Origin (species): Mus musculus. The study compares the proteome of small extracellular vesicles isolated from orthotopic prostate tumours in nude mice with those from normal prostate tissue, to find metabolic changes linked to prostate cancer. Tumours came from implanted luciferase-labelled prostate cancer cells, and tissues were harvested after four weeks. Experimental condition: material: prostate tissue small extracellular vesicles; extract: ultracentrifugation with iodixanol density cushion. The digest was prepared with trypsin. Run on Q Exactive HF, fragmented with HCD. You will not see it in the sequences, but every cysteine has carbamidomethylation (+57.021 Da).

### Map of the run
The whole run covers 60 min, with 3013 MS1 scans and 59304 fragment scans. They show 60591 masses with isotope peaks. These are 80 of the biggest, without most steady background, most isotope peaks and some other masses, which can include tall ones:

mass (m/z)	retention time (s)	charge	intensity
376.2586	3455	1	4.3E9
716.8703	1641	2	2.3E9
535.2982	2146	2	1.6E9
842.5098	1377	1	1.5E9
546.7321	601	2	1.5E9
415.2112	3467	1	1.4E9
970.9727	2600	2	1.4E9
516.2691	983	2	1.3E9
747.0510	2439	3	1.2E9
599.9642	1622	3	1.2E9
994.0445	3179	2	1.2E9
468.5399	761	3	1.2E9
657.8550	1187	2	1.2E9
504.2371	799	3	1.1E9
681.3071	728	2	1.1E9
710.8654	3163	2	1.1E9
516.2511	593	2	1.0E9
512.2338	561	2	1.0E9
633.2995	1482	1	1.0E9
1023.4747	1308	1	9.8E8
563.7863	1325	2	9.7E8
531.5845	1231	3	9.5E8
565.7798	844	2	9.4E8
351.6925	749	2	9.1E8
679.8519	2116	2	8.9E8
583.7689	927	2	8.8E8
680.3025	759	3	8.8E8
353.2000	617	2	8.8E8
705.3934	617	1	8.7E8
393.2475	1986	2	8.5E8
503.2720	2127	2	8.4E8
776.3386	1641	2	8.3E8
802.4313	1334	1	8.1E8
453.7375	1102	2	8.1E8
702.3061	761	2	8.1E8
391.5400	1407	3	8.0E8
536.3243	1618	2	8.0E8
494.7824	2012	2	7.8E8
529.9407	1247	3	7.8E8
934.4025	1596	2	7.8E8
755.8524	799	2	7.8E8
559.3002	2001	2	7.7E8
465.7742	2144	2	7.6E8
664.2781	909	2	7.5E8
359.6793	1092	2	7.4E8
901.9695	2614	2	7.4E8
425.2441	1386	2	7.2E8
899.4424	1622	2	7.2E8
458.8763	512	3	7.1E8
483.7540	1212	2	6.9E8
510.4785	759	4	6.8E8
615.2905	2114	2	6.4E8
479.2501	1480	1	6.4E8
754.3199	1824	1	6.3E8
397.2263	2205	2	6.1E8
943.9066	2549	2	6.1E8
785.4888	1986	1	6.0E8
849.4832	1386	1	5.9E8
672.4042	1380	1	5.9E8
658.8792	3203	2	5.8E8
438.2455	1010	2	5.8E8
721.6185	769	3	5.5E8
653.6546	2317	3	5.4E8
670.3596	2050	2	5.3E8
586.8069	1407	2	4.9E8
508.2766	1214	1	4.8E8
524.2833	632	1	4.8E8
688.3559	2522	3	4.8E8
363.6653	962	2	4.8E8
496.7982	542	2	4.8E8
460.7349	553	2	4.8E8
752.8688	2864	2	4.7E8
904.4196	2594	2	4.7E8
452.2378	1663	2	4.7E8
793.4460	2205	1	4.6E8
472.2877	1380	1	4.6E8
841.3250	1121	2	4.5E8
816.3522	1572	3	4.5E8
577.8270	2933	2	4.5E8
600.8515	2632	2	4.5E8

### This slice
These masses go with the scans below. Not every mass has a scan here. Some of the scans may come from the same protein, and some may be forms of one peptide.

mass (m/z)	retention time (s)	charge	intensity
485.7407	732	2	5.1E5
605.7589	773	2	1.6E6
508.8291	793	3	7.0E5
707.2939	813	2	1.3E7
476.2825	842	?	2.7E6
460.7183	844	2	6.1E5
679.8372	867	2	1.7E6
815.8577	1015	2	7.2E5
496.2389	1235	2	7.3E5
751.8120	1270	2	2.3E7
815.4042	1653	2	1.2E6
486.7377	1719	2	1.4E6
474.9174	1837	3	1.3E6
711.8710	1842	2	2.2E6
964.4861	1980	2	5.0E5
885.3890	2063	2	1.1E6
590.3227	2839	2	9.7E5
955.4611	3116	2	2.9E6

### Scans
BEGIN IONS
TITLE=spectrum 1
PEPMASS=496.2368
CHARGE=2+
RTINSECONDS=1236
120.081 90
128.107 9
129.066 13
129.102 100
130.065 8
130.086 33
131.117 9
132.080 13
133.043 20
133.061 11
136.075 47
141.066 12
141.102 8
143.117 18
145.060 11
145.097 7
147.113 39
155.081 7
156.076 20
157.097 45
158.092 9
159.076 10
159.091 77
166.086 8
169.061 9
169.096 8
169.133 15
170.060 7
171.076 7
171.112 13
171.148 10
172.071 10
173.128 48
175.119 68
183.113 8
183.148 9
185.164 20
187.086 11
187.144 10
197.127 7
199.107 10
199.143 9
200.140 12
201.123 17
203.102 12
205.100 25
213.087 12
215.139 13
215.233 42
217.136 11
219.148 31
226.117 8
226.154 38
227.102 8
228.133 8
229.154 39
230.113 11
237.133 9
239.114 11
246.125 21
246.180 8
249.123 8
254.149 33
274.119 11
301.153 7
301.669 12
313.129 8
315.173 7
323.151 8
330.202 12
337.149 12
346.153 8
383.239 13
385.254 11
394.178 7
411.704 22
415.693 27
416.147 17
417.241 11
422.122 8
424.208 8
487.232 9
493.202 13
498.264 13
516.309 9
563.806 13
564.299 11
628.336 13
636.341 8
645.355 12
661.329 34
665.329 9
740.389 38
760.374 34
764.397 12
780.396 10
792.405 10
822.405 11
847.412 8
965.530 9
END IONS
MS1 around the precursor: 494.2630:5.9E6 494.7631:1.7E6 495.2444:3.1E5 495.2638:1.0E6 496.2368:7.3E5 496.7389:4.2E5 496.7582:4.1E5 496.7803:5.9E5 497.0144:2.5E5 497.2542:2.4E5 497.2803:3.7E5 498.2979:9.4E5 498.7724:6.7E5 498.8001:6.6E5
Matched peaks: y1-H2O = 129.102; y1-NH3 = 130.086; immonium Y = 136.075; b2 = 145.060; y1 = 147.113; immonium W = 159.091; y2-NH3 = 229.154; y2 = 246.180; b3-H2O = 313.129; y3 = 383.239; y6-NH3 2+ = 415.693; y6 2+ = 424.208; precursor-H2O 2+ = 487.232; y4 = 498.264; y5 = 661.329; y6 = 847.412
Top hit: GSWYDHVK
Posterior probability: 99%
Source protein: Sulfotransferase 1E1 (Sult1e1, P49891) (or a close relative)

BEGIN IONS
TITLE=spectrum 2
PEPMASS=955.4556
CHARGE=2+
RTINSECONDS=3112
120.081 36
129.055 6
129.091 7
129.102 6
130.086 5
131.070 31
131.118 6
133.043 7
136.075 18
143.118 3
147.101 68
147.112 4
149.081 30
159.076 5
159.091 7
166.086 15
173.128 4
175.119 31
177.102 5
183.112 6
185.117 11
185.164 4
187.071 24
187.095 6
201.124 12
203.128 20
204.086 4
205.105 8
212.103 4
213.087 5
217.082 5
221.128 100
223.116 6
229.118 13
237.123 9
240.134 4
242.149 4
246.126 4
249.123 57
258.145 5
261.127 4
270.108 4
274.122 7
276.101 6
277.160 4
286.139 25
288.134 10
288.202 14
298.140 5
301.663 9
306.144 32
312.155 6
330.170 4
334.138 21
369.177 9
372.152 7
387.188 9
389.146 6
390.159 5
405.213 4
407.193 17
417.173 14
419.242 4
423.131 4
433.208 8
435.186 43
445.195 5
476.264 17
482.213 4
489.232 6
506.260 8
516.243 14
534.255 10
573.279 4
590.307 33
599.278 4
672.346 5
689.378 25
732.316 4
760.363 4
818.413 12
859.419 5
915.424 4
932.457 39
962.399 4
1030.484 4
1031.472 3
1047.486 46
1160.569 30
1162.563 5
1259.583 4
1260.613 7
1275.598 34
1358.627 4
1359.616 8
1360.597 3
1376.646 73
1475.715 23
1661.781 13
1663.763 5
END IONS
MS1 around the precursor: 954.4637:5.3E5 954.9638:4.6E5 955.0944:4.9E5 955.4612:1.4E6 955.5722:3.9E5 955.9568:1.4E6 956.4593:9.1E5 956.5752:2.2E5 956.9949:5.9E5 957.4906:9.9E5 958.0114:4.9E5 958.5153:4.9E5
Matched peaks: immonium F = 120.081; int. GE-CO = 159.076; int. VT-CO = 173.128; y1 = 175.119; int. VT-H2O = 183.112; int. GE = 187.071; int. VT = 201.124; int. TD = 217.082; a2 = 221.128; int. EV = 229.118; b2 = 249.123; int. GEV = 286.139; b3-H2O = 288.134; y2 = 288.202; b3 = 306.144; int. FGE = 334.138; int. GEVT = 387.188; a4 = 407.193; b4-H2O = 417.173; y3 = 419.242; int. FGEV = 433.208; b4 = 435.186; int. EVTD = 445.195; y4 = 476.264; a5 = 506.260; b5-H2O = 516.243; b5 = 534.255; y5-NH3 = 573.279; y5 = 590.307; y6-NH3 = 672.346; y6 = 689.378; b7-H2O = 732.316; y7 = 818.413; y8 = 932.457; y9 = 1047.486; y10 = 1160.569; y11 = 1275.598; y12-H2O = 1358.627; y12-NH3 = 1359.616; y12 = 1376.646; y13 = 1475.715; y15 = 1661.781
Top hit: TFGEVTDLDNEVNGMLR
Posterior probability: 99%
Source protein: Laminin subunit gamma-1 (Lamc1, P02468)

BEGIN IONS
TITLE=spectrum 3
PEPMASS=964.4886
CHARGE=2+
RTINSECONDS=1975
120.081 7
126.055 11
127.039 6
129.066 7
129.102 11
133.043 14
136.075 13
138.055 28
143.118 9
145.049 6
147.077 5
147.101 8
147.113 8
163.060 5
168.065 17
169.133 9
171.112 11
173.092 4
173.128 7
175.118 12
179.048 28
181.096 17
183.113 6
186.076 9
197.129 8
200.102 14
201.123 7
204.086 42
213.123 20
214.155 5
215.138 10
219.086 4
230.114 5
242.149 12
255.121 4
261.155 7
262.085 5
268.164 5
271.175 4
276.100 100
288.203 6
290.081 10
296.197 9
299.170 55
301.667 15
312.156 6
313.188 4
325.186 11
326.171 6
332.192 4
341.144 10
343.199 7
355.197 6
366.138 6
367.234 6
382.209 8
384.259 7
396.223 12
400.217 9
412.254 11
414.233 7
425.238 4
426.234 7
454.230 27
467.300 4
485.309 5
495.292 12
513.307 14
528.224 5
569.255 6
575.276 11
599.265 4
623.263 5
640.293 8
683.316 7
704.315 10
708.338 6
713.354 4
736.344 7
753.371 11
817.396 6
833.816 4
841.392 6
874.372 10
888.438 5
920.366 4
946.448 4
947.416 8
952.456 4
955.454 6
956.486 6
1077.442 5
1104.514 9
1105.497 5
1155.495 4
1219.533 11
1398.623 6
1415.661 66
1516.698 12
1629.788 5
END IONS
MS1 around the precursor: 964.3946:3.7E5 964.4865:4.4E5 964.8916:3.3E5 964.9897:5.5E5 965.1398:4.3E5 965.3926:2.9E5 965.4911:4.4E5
Matched peaks: y1-H2O = 129.102; a2 = 143.118; y1 = 147.113; b2 = 171.112; y2 = 261.155; a3 = 271.175; b3 = 299.170; int. PVD = 312.156; int. AQL = 313.188; int. QLT-H2O = 325.186; y3 = 332.192; int. QLT = 343.199; a4 = 384.259; b4 = 412.254; int. AQLT = 414.233; a5 = 485.309; b5-H2O = 495.292; b5 = 513.307; int. PVDSE = 528.224; y5 = 575.276; int. PVDSEA = 599.265; y6 = 704.315; y13 2+ = 708.338; y7 = 817.396; y8 = 888.438; y10 = 1104.514; y11 = 1219.533; y13-NH3 = 1398.623; y13 = 1415.661; y14 = 1516.698; y15 = 1629.788
Top hit: VAQLTPVDSEALENEANK
Posterior probability: 99%
Source protein: Laminin subunit gamma-1 (Lamc1, P02468)

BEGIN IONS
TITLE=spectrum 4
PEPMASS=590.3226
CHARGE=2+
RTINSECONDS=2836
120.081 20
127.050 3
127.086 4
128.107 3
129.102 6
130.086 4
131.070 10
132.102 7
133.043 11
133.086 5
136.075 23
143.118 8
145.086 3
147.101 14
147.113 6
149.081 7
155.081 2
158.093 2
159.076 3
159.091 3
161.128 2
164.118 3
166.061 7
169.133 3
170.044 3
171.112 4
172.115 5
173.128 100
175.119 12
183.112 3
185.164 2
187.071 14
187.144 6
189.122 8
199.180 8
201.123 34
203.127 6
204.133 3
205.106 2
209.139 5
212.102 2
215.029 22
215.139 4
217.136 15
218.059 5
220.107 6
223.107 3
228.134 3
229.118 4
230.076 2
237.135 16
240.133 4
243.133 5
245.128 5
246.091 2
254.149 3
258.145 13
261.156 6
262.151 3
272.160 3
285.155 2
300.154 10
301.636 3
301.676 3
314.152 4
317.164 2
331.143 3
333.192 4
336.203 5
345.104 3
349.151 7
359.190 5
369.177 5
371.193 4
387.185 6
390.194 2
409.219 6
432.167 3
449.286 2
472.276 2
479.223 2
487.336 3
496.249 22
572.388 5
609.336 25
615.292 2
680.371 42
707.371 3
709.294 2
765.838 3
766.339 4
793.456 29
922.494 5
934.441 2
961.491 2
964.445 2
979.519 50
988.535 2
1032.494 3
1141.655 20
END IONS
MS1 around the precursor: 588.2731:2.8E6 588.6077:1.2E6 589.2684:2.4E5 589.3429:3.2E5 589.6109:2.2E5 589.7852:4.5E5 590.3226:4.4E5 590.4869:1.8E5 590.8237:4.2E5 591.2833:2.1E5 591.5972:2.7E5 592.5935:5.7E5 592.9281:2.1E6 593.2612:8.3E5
Matched peaks: immonium F = 120.081; int. LG-CO = 143.118; y1-NH3 = 158.093; int. GE-CO = 159.076; int. LG = 171.112; a2 = 173.128; y1 = 175.119; b2-H2O = 183.112; int. GE = 187.071; b2 = 201.123; int. EL-CO = 215.139; b3-H2O = 240.133; int. EL = 243.133; int. ALS-H2O = 254.149; b3 = 258.145; y2 = 262.151; int. ALS = 272.160; int. LGE = 300.154; a4 = 359.190; b4-H2O = 369.177; int. GELA = 371.193; b4 = 387.185; y3 = 409.219; y4-NH3 = 479.223; y4 = 496.249; y5 = 609.336; y6 = 680.371; y7 = 793.456; y8 = 922.494; y9 = 979.519
Top hit: SLGELALSFSR
Posterior probability: 99%
Source protein: Trimeric intracellular cation channel type A (Tmem38a, Q3TMP8)

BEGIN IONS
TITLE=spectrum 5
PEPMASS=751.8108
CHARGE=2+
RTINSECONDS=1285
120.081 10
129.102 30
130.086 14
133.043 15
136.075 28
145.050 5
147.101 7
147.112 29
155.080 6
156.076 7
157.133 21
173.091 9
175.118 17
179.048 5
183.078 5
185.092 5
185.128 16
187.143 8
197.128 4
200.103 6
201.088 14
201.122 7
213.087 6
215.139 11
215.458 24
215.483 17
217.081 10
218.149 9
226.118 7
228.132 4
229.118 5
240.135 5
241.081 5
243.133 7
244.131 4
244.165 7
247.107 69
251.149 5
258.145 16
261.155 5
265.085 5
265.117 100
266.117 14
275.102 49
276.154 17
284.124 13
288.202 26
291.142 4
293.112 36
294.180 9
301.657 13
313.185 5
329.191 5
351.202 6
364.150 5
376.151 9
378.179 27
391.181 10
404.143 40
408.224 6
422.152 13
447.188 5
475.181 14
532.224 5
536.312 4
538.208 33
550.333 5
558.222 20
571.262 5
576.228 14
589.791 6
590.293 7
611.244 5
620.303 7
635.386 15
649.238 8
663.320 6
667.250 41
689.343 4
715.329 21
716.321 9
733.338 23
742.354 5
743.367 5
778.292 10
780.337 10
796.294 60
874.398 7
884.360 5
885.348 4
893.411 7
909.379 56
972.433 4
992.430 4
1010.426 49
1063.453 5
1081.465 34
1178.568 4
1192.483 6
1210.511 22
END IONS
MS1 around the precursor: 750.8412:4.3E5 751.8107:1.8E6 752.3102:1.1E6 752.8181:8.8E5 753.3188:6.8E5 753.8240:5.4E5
Matched peaks: y1-H2O = 129.102; y1-NH3 = 130.086; immonium C(cam) = 133.043; immonium Y = 136.075; y1 = 147.112; int. AT-H2O = 155.080; int. AT = 173.091; int. TL-CO = 187.143; int. TL-H2O = 197.128; int. EA = 201.088; y2-NH3 = 201.122; int. TL = 215.139; y2 = 218.149; int. LE = 243.133; a2 = 265.117; b2-H2O = 275.102; b2 = 293.112; int. YEA = 364.150; y3 = 378.179; b3-H2O = 404.143; b3 = 422.152; b4-H2O = 475.181; y9-H2O 2+ = 532.224; y4 = 538.208; b5-H2O = 576.228; y5-H2O = 649.238; y5 = 667.250; y6 = 796.294; y7 = 909.379; y8 = 1010.426; y9-H2O = 1063.453; y9 = 1081.465; y10-H2O = 1192.483; y10 = 1210.511
Top hit: EYEATLEECCAK
Posterior probability: 99%
Source protein: Albumin (ALB, P02769, Bos taurus), a common contaminant

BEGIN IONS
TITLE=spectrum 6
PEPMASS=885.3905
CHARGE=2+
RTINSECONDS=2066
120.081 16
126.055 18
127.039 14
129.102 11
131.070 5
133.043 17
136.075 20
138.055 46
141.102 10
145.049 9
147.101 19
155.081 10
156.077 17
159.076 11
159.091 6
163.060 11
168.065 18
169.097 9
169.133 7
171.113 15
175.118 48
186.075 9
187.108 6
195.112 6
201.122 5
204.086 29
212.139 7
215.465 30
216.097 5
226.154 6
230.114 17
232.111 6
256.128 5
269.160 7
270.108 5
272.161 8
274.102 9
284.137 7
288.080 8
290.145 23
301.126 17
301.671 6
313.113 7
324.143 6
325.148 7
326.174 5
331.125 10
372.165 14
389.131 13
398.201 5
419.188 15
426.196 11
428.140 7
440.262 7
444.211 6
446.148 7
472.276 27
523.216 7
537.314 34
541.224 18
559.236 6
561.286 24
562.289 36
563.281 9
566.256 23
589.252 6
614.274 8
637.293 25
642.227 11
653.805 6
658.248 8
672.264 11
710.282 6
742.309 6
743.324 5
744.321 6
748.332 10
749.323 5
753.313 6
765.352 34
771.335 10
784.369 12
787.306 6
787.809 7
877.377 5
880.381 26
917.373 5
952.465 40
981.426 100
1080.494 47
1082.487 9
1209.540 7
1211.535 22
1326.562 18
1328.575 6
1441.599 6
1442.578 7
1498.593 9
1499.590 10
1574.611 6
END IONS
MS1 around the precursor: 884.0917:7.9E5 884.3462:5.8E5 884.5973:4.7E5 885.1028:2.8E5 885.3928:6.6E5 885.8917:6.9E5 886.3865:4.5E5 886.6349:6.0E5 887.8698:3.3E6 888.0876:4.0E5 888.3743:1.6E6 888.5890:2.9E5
Matched peaks: immonium F = 120.081; b2 = 171.113; y1 = 175.118; int. GTG = 216.097; b3 = 272.161; int. TGD = 274.102; int. GDD = 288.080; y2 = 290.145; int. GTGD = 331.125; int. TGDD = 389.131; y3 = 419.188; b5-H2O = 426.196; b5 = 444.211; b6-H2O = 541.224; b6 = 559.236; y4 = 566.256; y5 = 637.293; b7-H2O = 672.264; y6-NH3 = 748.332; y6 = 765.352; b8-H2O = 771.335; y7 = 880.381; y8 = 981.426; y9 = 1080.494; y10 = 1211.535; y11 = 1326.562; y12 = 1441.599
Top hit: LGTGDDMVTDQAFEDR
Posterior probability: 99%
Source protein: Laminin subunit gamma-1 (Lamc1, P02468)

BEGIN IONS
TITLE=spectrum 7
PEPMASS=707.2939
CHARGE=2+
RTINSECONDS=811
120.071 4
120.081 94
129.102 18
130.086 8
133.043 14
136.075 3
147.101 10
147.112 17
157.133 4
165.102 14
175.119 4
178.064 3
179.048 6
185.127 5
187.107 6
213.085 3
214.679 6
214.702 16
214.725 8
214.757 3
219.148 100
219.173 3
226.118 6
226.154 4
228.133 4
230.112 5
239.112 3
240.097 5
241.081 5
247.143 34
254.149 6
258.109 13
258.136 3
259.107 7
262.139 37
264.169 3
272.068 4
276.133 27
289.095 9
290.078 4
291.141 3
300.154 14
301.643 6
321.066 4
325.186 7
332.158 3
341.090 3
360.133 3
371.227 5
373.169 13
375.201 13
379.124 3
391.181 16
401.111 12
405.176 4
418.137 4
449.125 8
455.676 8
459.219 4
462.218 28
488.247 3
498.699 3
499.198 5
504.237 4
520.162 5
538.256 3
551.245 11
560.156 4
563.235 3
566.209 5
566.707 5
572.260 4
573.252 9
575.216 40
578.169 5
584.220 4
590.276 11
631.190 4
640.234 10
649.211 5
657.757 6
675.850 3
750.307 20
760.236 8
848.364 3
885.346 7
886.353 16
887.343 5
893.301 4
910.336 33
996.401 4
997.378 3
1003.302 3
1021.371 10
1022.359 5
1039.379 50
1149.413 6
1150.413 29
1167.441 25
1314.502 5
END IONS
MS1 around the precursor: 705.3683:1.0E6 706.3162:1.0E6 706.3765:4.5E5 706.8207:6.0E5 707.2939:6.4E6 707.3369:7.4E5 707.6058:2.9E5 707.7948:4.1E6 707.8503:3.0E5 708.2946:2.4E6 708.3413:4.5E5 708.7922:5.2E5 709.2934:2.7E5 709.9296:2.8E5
Matched peaks: immonium F = 120.081; y1-H2O = 129.102; y1-NH3 = 130.086; immonium C(cam) = 133.043; y1 = 147.112; a2 = 219.148; int. QE-CO = 230.112; int. QE-H2O = 240.097; b2 = 247.143; int. QE = 258.109; y2 = 262.139; int. EC-H2O = 272.068; int. FQ = 276.133; int. CQ = 289.095; int. EC = 290.078; int. CC = 321.066; int. CQA = 360.133; y3-H2O = 373.169; b3 = 375.201; y3 = 391.181; int. FQE = 405.176; int. QEC = 418.137; int. CCQ = 449.125; y7 2+ = 455.676; y4 = 462.218; int. CCQA = 520.162; y5-H2O = 572.260; y5-NH3 = 573.252; y9-H2O 2+ = 575.216; int. QECC = 578.169; y9 2+ = 584.220; y5 = 590.276; y10 2+ = 657.757; y6 = 750.307; y7 = 910.336; y8-H2O = 1021.371; y8-NH3 = 1022.359; y8 = 1039.379; y9-NH3 = 1150.413; y9 = 1167.441; y10 = 1314.502
Top hit: VFQECCQAEDK
Posterior probability: 99%
Source protein: Albumin (ALB, P02769, Bos taurus), a common contaminant

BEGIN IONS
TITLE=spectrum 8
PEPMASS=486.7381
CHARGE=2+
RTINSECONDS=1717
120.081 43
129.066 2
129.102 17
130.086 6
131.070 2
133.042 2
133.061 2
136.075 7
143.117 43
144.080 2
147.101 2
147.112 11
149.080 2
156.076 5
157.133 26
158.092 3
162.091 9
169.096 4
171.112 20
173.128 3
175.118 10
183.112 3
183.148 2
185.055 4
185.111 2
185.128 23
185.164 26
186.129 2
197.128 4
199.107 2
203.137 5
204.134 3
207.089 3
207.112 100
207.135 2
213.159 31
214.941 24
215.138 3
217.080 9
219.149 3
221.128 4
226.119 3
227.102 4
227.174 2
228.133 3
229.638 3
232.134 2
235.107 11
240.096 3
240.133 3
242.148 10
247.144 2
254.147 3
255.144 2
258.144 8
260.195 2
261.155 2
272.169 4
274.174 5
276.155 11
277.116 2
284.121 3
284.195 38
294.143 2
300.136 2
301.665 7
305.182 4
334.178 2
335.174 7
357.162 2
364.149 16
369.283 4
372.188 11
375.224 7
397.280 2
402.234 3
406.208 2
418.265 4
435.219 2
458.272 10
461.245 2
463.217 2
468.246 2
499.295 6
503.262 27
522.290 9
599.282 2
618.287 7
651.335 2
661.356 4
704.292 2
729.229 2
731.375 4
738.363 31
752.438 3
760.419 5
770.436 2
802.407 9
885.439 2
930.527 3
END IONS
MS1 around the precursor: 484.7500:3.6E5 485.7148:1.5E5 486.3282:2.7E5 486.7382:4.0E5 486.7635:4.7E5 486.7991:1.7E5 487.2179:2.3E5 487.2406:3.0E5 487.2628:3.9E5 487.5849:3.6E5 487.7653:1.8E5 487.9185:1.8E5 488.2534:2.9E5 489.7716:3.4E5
Matched peaks: immonium F = 120.081; y1-H2O = 129.102; y1-NH3 = 130.086; y1 = 147.112; a2 = 207.112; b2 = 235.107; y2-H2O = 258.144; y2 = 276.155; a3 = 294.143; int. FSE = 364.149; y3 = 375.224; int. SEFV = 463.217; y4 = 522.290; y5 = 651.335; y6 = 738.363; y7 = 885.439
Top hit: SFSEFVEK
Posterior probability: 99%
Source protein: Sulfotransferase 1E1 (Sult1e1, P49891)
Likely also present: GIALDPAMGK/2 at m/z 486.76, with b2 = 171.112; y2 = 204.134; b3 = 242.148; y3 = 335.174; y4 = 406.208; y5 = 503.262; y6 = 618.287; y7 = 731.375; y8 = 802.407

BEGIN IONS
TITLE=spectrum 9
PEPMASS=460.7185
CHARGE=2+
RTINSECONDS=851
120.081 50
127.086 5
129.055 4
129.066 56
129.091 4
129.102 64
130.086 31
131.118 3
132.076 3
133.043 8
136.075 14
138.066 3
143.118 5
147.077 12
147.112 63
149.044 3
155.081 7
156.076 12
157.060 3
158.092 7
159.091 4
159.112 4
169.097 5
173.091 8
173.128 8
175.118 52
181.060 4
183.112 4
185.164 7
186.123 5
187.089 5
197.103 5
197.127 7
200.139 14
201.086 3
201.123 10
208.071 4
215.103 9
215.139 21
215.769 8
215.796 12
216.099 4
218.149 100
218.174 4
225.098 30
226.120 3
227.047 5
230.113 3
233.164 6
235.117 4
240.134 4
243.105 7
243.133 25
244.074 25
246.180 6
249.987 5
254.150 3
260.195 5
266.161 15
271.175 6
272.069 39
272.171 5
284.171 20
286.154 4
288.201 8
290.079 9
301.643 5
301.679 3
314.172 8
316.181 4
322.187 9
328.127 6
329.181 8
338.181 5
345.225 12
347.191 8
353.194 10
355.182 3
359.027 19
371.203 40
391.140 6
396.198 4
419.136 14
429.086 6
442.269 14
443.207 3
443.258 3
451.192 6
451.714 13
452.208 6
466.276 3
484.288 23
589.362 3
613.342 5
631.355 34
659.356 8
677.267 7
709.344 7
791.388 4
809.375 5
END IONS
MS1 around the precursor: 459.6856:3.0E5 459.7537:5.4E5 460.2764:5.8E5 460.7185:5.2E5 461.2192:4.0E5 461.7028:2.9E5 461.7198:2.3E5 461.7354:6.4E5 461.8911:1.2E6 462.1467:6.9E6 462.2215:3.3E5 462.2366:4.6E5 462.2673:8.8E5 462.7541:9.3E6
Matched peaks: immonium F = 120.081; y1-H2O = 129.102; y1-NH3 = 130.086; immonium C(cam) = 133.043; y1 = 147.112; y2-H2O = 266.161; b2-H2O = 272.069; y2 = 284.171; b2 = 290.079; y5 2+ = 316.181; int. LSH = 338.181; y3-H2O = 353.194; y3 = 371.203; y6 2+ = 396.198; b3-H2O = 419.136; precursor-H2O 2+ = 451.714; precursor-NH3 2+ = 452.208; y4-H2O = 466.276; y4 = 484.288; y5-H2O = 613.342; y5 = 631.355; y6 = 791.388
Top hit: ECFLSHK
Posterior probability: 99%
Source protein: Albumin (ALB, P02769, Bos taurus), a common contaminant

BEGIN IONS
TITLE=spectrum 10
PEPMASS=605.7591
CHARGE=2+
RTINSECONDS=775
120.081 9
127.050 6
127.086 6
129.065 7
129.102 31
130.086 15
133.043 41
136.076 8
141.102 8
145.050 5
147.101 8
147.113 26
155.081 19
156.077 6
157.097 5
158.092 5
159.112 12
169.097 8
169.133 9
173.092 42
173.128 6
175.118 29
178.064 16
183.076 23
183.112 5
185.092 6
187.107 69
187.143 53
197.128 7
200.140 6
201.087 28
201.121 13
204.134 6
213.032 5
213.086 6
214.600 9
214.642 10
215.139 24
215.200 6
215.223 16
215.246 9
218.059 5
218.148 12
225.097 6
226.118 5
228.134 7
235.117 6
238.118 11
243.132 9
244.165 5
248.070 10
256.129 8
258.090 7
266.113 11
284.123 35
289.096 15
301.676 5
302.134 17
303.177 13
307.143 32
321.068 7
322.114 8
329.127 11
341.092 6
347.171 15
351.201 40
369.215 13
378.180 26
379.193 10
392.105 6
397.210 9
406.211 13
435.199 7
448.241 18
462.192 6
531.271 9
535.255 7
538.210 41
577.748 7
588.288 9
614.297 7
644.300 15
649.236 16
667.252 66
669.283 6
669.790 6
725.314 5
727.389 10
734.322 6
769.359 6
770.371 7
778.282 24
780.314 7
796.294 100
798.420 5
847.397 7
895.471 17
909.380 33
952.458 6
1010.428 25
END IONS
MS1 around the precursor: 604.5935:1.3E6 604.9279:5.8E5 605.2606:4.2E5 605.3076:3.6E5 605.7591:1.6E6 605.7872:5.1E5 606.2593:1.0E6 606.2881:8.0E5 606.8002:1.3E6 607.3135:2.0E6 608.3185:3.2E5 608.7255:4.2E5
Relative to scan 5, this peptide measures about 292.10 Da lighter. Recurring here: that scan's y1, y2, y3, y4, y5, y6, y7 and y8.
Matched peaks: y1-H2O = 129.102; y1-NH3 = 130.086; immonium C(cam) = 133.043; y1 = 147.113; a2 = 173.092; b2-H2O = 183.076; y2-H2O = 200.140; b2 = 201.087; y2-NH3 = 201.121; y2 = 218.148; b3-H2O = 284.123; b3 = 302.134; y3 = 378.180; int. CCA = 392.105; b4-H2O = 397.210; y4 = 538.210; y5-H2O = 649.236; y5 = 667.252; y6-H2O = 778.282; y6 = 796.294; y7 = 909.380; y8 = 1010.428
Top hit: EATLEECCAK
Posterior probability: 99%
Source protein: Albumin (ALB, P02769, Bos taurus), a common contaminant

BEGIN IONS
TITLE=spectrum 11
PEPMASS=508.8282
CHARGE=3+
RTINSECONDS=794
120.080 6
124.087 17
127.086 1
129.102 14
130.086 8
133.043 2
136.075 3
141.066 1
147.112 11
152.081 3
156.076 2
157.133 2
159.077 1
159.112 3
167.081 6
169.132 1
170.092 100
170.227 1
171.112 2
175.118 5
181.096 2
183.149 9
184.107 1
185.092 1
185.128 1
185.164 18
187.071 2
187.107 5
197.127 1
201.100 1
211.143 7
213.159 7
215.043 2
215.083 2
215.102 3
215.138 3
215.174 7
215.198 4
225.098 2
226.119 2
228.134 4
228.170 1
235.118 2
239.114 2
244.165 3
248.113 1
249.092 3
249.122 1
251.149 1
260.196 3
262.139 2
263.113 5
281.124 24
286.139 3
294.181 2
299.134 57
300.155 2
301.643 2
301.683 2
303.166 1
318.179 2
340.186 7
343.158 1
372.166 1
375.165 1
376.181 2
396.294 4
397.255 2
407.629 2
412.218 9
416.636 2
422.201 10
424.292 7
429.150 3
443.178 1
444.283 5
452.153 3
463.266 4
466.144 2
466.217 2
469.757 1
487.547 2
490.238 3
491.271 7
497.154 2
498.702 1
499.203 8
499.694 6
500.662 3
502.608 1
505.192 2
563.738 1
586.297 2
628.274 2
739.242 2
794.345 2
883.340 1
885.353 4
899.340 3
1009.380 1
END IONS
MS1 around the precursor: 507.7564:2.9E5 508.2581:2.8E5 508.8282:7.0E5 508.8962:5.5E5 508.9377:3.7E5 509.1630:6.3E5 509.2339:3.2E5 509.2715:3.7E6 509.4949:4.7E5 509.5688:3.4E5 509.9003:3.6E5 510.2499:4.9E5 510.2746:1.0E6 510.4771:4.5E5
Matched peaks: no assignments
Top hit: unassigned

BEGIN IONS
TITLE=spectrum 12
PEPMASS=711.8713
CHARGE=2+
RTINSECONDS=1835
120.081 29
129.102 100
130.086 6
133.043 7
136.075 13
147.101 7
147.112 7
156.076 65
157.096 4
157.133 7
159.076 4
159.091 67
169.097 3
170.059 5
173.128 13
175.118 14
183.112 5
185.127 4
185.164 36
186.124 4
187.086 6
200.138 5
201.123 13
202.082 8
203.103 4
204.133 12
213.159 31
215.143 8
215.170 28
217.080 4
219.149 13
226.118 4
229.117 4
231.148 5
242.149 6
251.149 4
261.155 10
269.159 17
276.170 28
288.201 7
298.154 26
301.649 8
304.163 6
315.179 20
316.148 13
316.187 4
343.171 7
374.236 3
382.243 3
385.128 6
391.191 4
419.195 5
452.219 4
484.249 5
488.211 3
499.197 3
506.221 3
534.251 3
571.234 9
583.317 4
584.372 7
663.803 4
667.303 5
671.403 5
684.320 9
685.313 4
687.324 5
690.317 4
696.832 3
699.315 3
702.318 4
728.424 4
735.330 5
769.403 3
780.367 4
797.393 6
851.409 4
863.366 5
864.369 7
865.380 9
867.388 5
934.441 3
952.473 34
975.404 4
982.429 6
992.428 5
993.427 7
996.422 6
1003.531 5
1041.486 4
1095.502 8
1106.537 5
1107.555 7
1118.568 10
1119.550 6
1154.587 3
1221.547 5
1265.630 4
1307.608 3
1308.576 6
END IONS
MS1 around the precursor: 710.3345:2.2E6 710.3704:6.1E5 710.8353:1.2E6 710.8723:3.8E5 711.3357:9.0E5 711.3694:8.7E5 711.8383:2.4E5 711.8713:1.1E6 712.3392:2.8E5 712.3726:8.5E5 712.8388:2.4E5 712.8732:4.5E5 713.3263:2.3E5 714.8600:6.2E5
Matched peaks: a2 = 129.102; y1 = 156.076; b2 = 157.096; immonium W = 159.091; y2-H2O = 251.149; y2 = 269.159; a3 = 315.179; b3 = 343.171; y3 = 382.243; b7-NH3 2+ = 391.191; int. PETNE = 571.234; int. PETNEI = 684.320; y8-H2O = 934.441; y8 = 952.473; b9 = 1041.486; b10 = 1154.587
Top hit: GVWKPETNEILH
Posterior probability: 95%
Source protein: Trimeric intracellular cation channel type A (Tmem38a, Q3TMP8)

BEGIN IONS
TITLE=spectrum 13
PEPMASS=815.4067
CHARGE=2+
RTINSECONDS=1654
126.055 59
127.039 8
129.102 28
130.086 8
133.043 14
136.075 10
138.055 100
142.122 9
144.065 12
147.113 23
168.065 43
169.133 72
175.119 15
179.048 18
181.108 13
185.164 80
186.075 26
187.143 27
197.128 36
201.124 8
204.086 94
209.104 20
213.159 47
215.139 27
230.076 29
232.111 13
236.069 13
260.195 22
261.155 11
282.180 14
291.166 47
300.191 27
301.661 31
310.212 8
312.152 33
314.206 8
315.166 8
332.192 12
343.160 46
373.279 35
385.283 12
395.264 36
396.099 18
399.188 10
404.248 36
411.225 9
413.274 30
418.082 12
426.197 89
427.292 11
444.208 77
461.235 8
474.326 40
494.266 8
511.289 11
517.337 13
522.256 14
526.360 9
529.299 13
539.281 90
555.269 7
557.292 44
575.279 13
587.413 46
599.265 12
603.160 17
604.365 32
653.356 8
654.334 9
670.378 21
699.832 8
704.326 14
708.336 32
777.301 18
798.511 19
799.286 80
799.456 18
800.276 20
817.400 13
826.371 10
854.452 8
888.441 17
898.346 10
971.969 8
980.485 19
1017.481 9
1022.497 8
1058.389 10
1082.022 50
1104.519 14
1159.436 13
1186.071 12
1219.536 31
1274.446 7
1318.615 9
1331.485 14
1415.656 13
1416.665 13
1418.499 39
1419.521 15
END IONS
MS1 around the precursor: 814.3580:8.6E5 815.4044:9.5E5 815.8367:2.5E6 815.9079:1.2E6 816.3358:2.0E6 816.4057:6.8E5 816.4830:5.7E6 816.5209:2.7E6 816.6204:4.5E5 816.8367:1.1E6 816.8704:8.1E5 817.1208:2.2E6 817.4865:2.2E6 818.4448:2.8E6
Against scan 3, the neutral mass is about 298.16 Da lighter. The peaks in common include that scan's y5, y6, y7, y8, y10, y11, y13 and y13 2+. Moved by the same mass: that scan's b5 to 215.139 (b2 here).
Matched peaks: y1-H2O = 129.102; y1-NH3 = 130.086; y1 = 147.113; a2 = 187.143; b2-H2O = 197.128; b2 = 215.139; y2 = 261.155; y3-NH3 = 315.166; y3 = 332.192; y4-NH3 = 444.208; y4 = 461.235; y5 = 575.279; y13-NH3 2+ = 699.832; y6 = 704.326; y13 2+ = 708.336; y7 = 817.400; y8 = 888.441; y9 = 1017.481; y10 = 1104.519; y11 = 1219.536; y12 = 1318.615; y13 = 1415.656; y13 isotope = 1416.665
Top hit: LTPVDSEALENEANK
Posterior probability: 99%
Source protein: Laminin subunit gamma-1 (Lamc1, P02468)

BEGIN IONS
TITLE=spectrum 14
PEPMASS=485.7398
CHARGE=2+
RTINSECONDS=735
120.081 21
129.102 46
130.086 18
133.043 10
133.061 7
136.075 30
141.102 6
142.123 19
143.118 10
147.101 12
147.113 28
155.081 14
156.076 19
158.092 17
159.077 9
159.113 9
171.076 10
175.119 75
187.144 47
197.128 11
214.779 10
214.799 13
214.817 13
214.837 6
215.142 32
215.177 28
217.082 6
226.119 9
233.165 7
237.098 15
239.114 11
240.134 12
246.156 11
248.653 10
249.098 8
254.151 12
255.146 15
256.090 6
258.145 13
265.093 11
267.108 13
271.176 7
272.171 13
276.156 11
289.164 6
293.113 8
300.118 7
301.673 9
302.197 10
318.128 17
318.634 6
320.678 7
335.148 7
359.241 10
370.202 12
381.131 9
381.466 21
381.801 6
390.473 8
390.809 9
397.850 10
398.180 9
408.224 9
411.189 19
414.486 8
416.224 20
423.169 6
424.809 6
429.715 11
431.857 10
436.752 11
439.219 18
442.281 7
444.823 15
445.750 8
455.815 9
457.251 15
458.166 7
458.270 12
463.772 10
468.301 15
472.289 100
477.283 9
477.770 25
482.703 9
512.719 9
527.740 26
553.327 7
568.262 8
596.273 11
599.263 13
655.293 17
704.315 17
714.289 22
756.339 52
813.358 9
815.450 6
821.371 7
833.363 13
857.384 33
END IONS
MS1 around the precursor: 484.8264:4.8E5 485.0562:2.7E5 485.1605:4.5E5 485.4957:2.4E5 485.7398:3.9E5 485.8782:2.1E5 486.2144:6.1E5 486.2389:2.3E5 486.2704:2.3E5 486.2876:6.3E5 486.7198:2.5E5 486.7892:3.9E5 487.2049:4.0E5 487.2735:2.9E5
Matched peaks: y1-H2O = 129.102; y1-NH3 = 130.086; immonium Y = 136.075; y1 = 147.113; a2 = 187.144; b2-H2O = 197.128; b2 = 215.142; y2-H2O = 258.145; y2 = 276.156; int. TSE-H2O = 300.118; int. TSE = 318.128; y3 = 439.219; y4 = 568.262; y5 = 655.293; y6 = 756.339; y7 = 857.384
Top hit: ITTSEYEK
Posterior probability: 99%
Source protein: 60 kDa heat shock protein, mitochondrial (Hspd1, P63038)

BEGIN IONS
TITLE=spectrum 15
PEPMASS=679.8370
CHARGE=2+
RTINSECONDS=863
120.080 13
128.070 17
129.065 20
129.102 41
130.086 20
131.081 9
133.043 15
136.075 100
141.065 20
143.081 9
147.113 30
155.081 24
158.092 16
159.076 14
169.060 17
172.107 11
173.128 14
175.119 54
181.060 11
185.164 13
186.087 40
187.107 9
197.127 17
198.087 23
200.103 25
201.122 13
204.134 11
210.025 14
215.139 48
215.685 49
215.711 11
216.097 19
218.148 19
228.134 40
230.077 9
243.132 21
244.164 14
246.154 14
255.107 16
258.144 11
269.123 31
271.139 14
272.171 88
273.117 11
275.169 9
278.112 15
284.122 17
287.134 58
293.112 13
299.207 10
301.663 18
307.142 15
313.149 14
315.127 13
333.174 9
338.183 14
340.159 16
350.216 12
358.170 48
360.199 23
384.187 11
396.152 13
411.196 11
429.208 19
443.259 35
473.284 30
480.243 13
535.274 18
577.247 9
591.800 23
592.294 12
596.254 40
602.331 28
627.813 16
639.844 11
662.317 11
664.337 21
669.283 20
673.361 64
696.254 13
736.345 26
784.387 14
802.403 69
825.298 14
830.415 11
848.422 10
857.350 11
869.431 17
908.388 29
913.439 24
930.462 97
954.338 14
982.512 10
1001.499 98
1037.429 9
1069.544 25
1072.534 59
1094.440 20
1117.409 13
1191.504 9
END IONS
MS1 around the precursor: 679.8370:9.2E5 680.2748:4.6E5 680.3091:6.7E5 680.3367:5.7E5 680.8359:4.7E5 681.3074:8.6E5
Matched peaks: a2 = 131.081; b2-H2O = 141.065; y1-NH3 = 158.092; b2 = 159.076; y1 = 175.119; y2 = 246.154; b3-H2O = 269.123; int. QAA = 271.139; b3 = 287.134; b4-H2O = 340.159; b4 = 358.170; y3 = 360.199; b5-H2O = 411.196; b5 = 429.208; y4 = 473.284; y11-H2O 2+ = 591.800; b7-NH3 = 669.283; y6 = 673.361; y7-H2O = 784.387; y7 = 802.403; y8-NH3 = 913.439; y8 = 930.462; y9 = 1001.499; y10 = 1072.534
Top hit: ASQAAQEAELNAR
Posterior probability: 99%
Source protein: Laminin subunit gamma-1 (Lamc1, P02468)

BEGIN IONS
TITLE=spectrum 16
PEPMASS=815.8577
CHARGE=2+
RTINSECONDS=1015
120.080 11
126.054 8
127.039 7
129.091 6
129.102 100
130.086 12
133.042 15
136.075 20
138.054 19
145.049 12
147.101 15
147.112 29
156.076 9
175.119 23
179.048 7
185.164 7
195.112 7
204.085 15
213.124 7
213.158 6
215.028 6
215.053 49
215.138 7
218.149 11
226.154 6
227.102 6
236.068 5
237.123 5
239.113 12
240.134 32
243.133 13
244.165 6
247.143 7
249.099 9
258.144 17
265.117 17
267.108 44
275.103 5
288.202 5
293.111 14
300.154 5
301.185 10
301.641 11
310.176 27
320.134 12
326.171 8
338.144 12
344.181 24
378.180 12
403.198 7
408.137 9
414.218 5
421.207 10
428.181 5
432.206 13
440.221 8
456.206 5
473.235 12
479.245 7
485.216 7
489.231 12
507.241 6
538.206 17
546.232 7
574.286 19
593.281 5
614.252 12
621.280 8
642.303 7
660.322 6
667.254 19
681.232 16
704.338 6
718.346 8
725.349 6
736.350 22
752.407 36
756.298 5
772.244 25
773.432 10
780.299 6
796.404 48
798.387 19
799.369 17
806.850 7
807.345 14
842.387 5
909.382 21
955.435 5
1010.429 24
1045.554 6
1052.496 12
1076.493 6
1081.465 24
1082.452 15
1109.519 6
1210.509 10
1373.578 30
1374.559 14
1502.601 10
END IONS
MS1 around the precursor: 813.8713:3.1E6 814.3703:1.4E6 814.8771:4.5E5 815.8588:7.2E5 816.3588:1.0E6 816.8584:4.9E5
Compared with scan 5, the neutral mass is about 128.09 Da heavier. The peaks in common include scan 5's y2, y3, y4, y5, y7, y8, y9 and y10. Shifted by that mass: that scan's b2 to 421.207 (b3 here).
Matched peaks: y1-H2O = 129.102; y1-NH3 = 130.086; immonium C(cam) = 133.042; immonium Y = 136.075; y1 = 147.112; y2 = 218.149; b2-H2O = 240.134; b2 = 258.144; int. TLE-H2O = 326.171; int. TLE = 344.181; y3 = 378.180; b3-H2O = 403.198; b3 = 421.207; y4 = 538.206; b5 = 621.280; y5 = 667.254; b6-H2O = 704.338; precursor-H2O 2+ = 806.850; precursor-NH3 2+ = 807.345; y7 = 909.382; y8 = 1010.429; b9-NH3 = 1076.493; y9 = 1081.465; y10 = 1210.509; y11 = 1373.578; y12 = 1502.601
Top hit: KEYEATLEECCAK
Posterior probability: 99%
Source protein: Albumin (ALB, P02769, Bos taurus), a common contaminant

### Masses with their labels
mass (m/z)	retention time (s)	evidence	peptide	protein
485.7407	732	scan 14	ITTSEYEK	Hspd1
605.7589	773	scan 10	EATLEECCAK	ALB of Bos taurus, a contaminant
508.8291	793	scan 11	unknown	-
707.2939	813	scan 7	VFQECCQAEDK	ALB of Bos taurus, a contaminant
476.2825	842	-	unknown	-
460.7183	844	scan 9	ECFLSHK	ALB of Bos taurus, a contaminant
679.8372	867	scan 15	ASQAAQEAELNAR	Lamc1
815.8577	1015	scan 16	KEYEATLEECCAK	ALB of Bos taurus, a contaminant
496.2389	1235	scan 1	GSWYDHVK	Sult1e1 (or a close relative)
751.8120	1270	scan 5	EYEATLEECCAK	ALB of Bos taurus, a contaminant
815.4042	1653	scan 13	LTPVDSEALENEANK	Lamc1
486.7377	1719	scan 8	SFSEFVEK	Sult1e1
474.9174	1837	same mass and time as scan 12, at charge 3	GVWKPETNEILH	Tmem38a
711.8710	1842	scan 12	GVWKPETNEILH	Tmem38a
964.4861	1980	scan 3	VAQLTPVDSEALENEANK	Lamc1
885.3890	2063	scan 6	LGTGDDMVTDQAFEDR	Lamc1
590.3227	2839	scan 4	SLGELALSFSR	Tmem38a
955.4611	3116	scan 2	TFGEVTDLDNEVNGMLR	Lamc1

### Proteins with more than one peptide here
- Scans 1 and 8: 2 peptides of Sulfotransferase 1E1 (Sult1e1, P49891). These scans cover residues 154-161 and 170-177 of its 295 residues. 1 of the peptides could also come from a close relative.
- Scans 2, 3, 6, 13 and 15: 5 peptides of Laminin subunit gamma-1 (Lamc1, P02468). These scans cover residues 1057-1072, 1269-1286, 1448-1464 and 1490-1502 of its 1607 residues.
- Scans 4 and 12: 2 peptides of Trimeric intracellular cation channel type A (Tmem38a, Q3TMP8). These scans cover residues 8-18 and 171-182 of its 298 residues.
- Scans 5, 7, 9, 10 and 16: 5 peptides of Albumin (ALB, P02769, Bos taurus), a common contaminant. These scans cover residues 124-130, 187-197 and 374-386 of its 607 residues.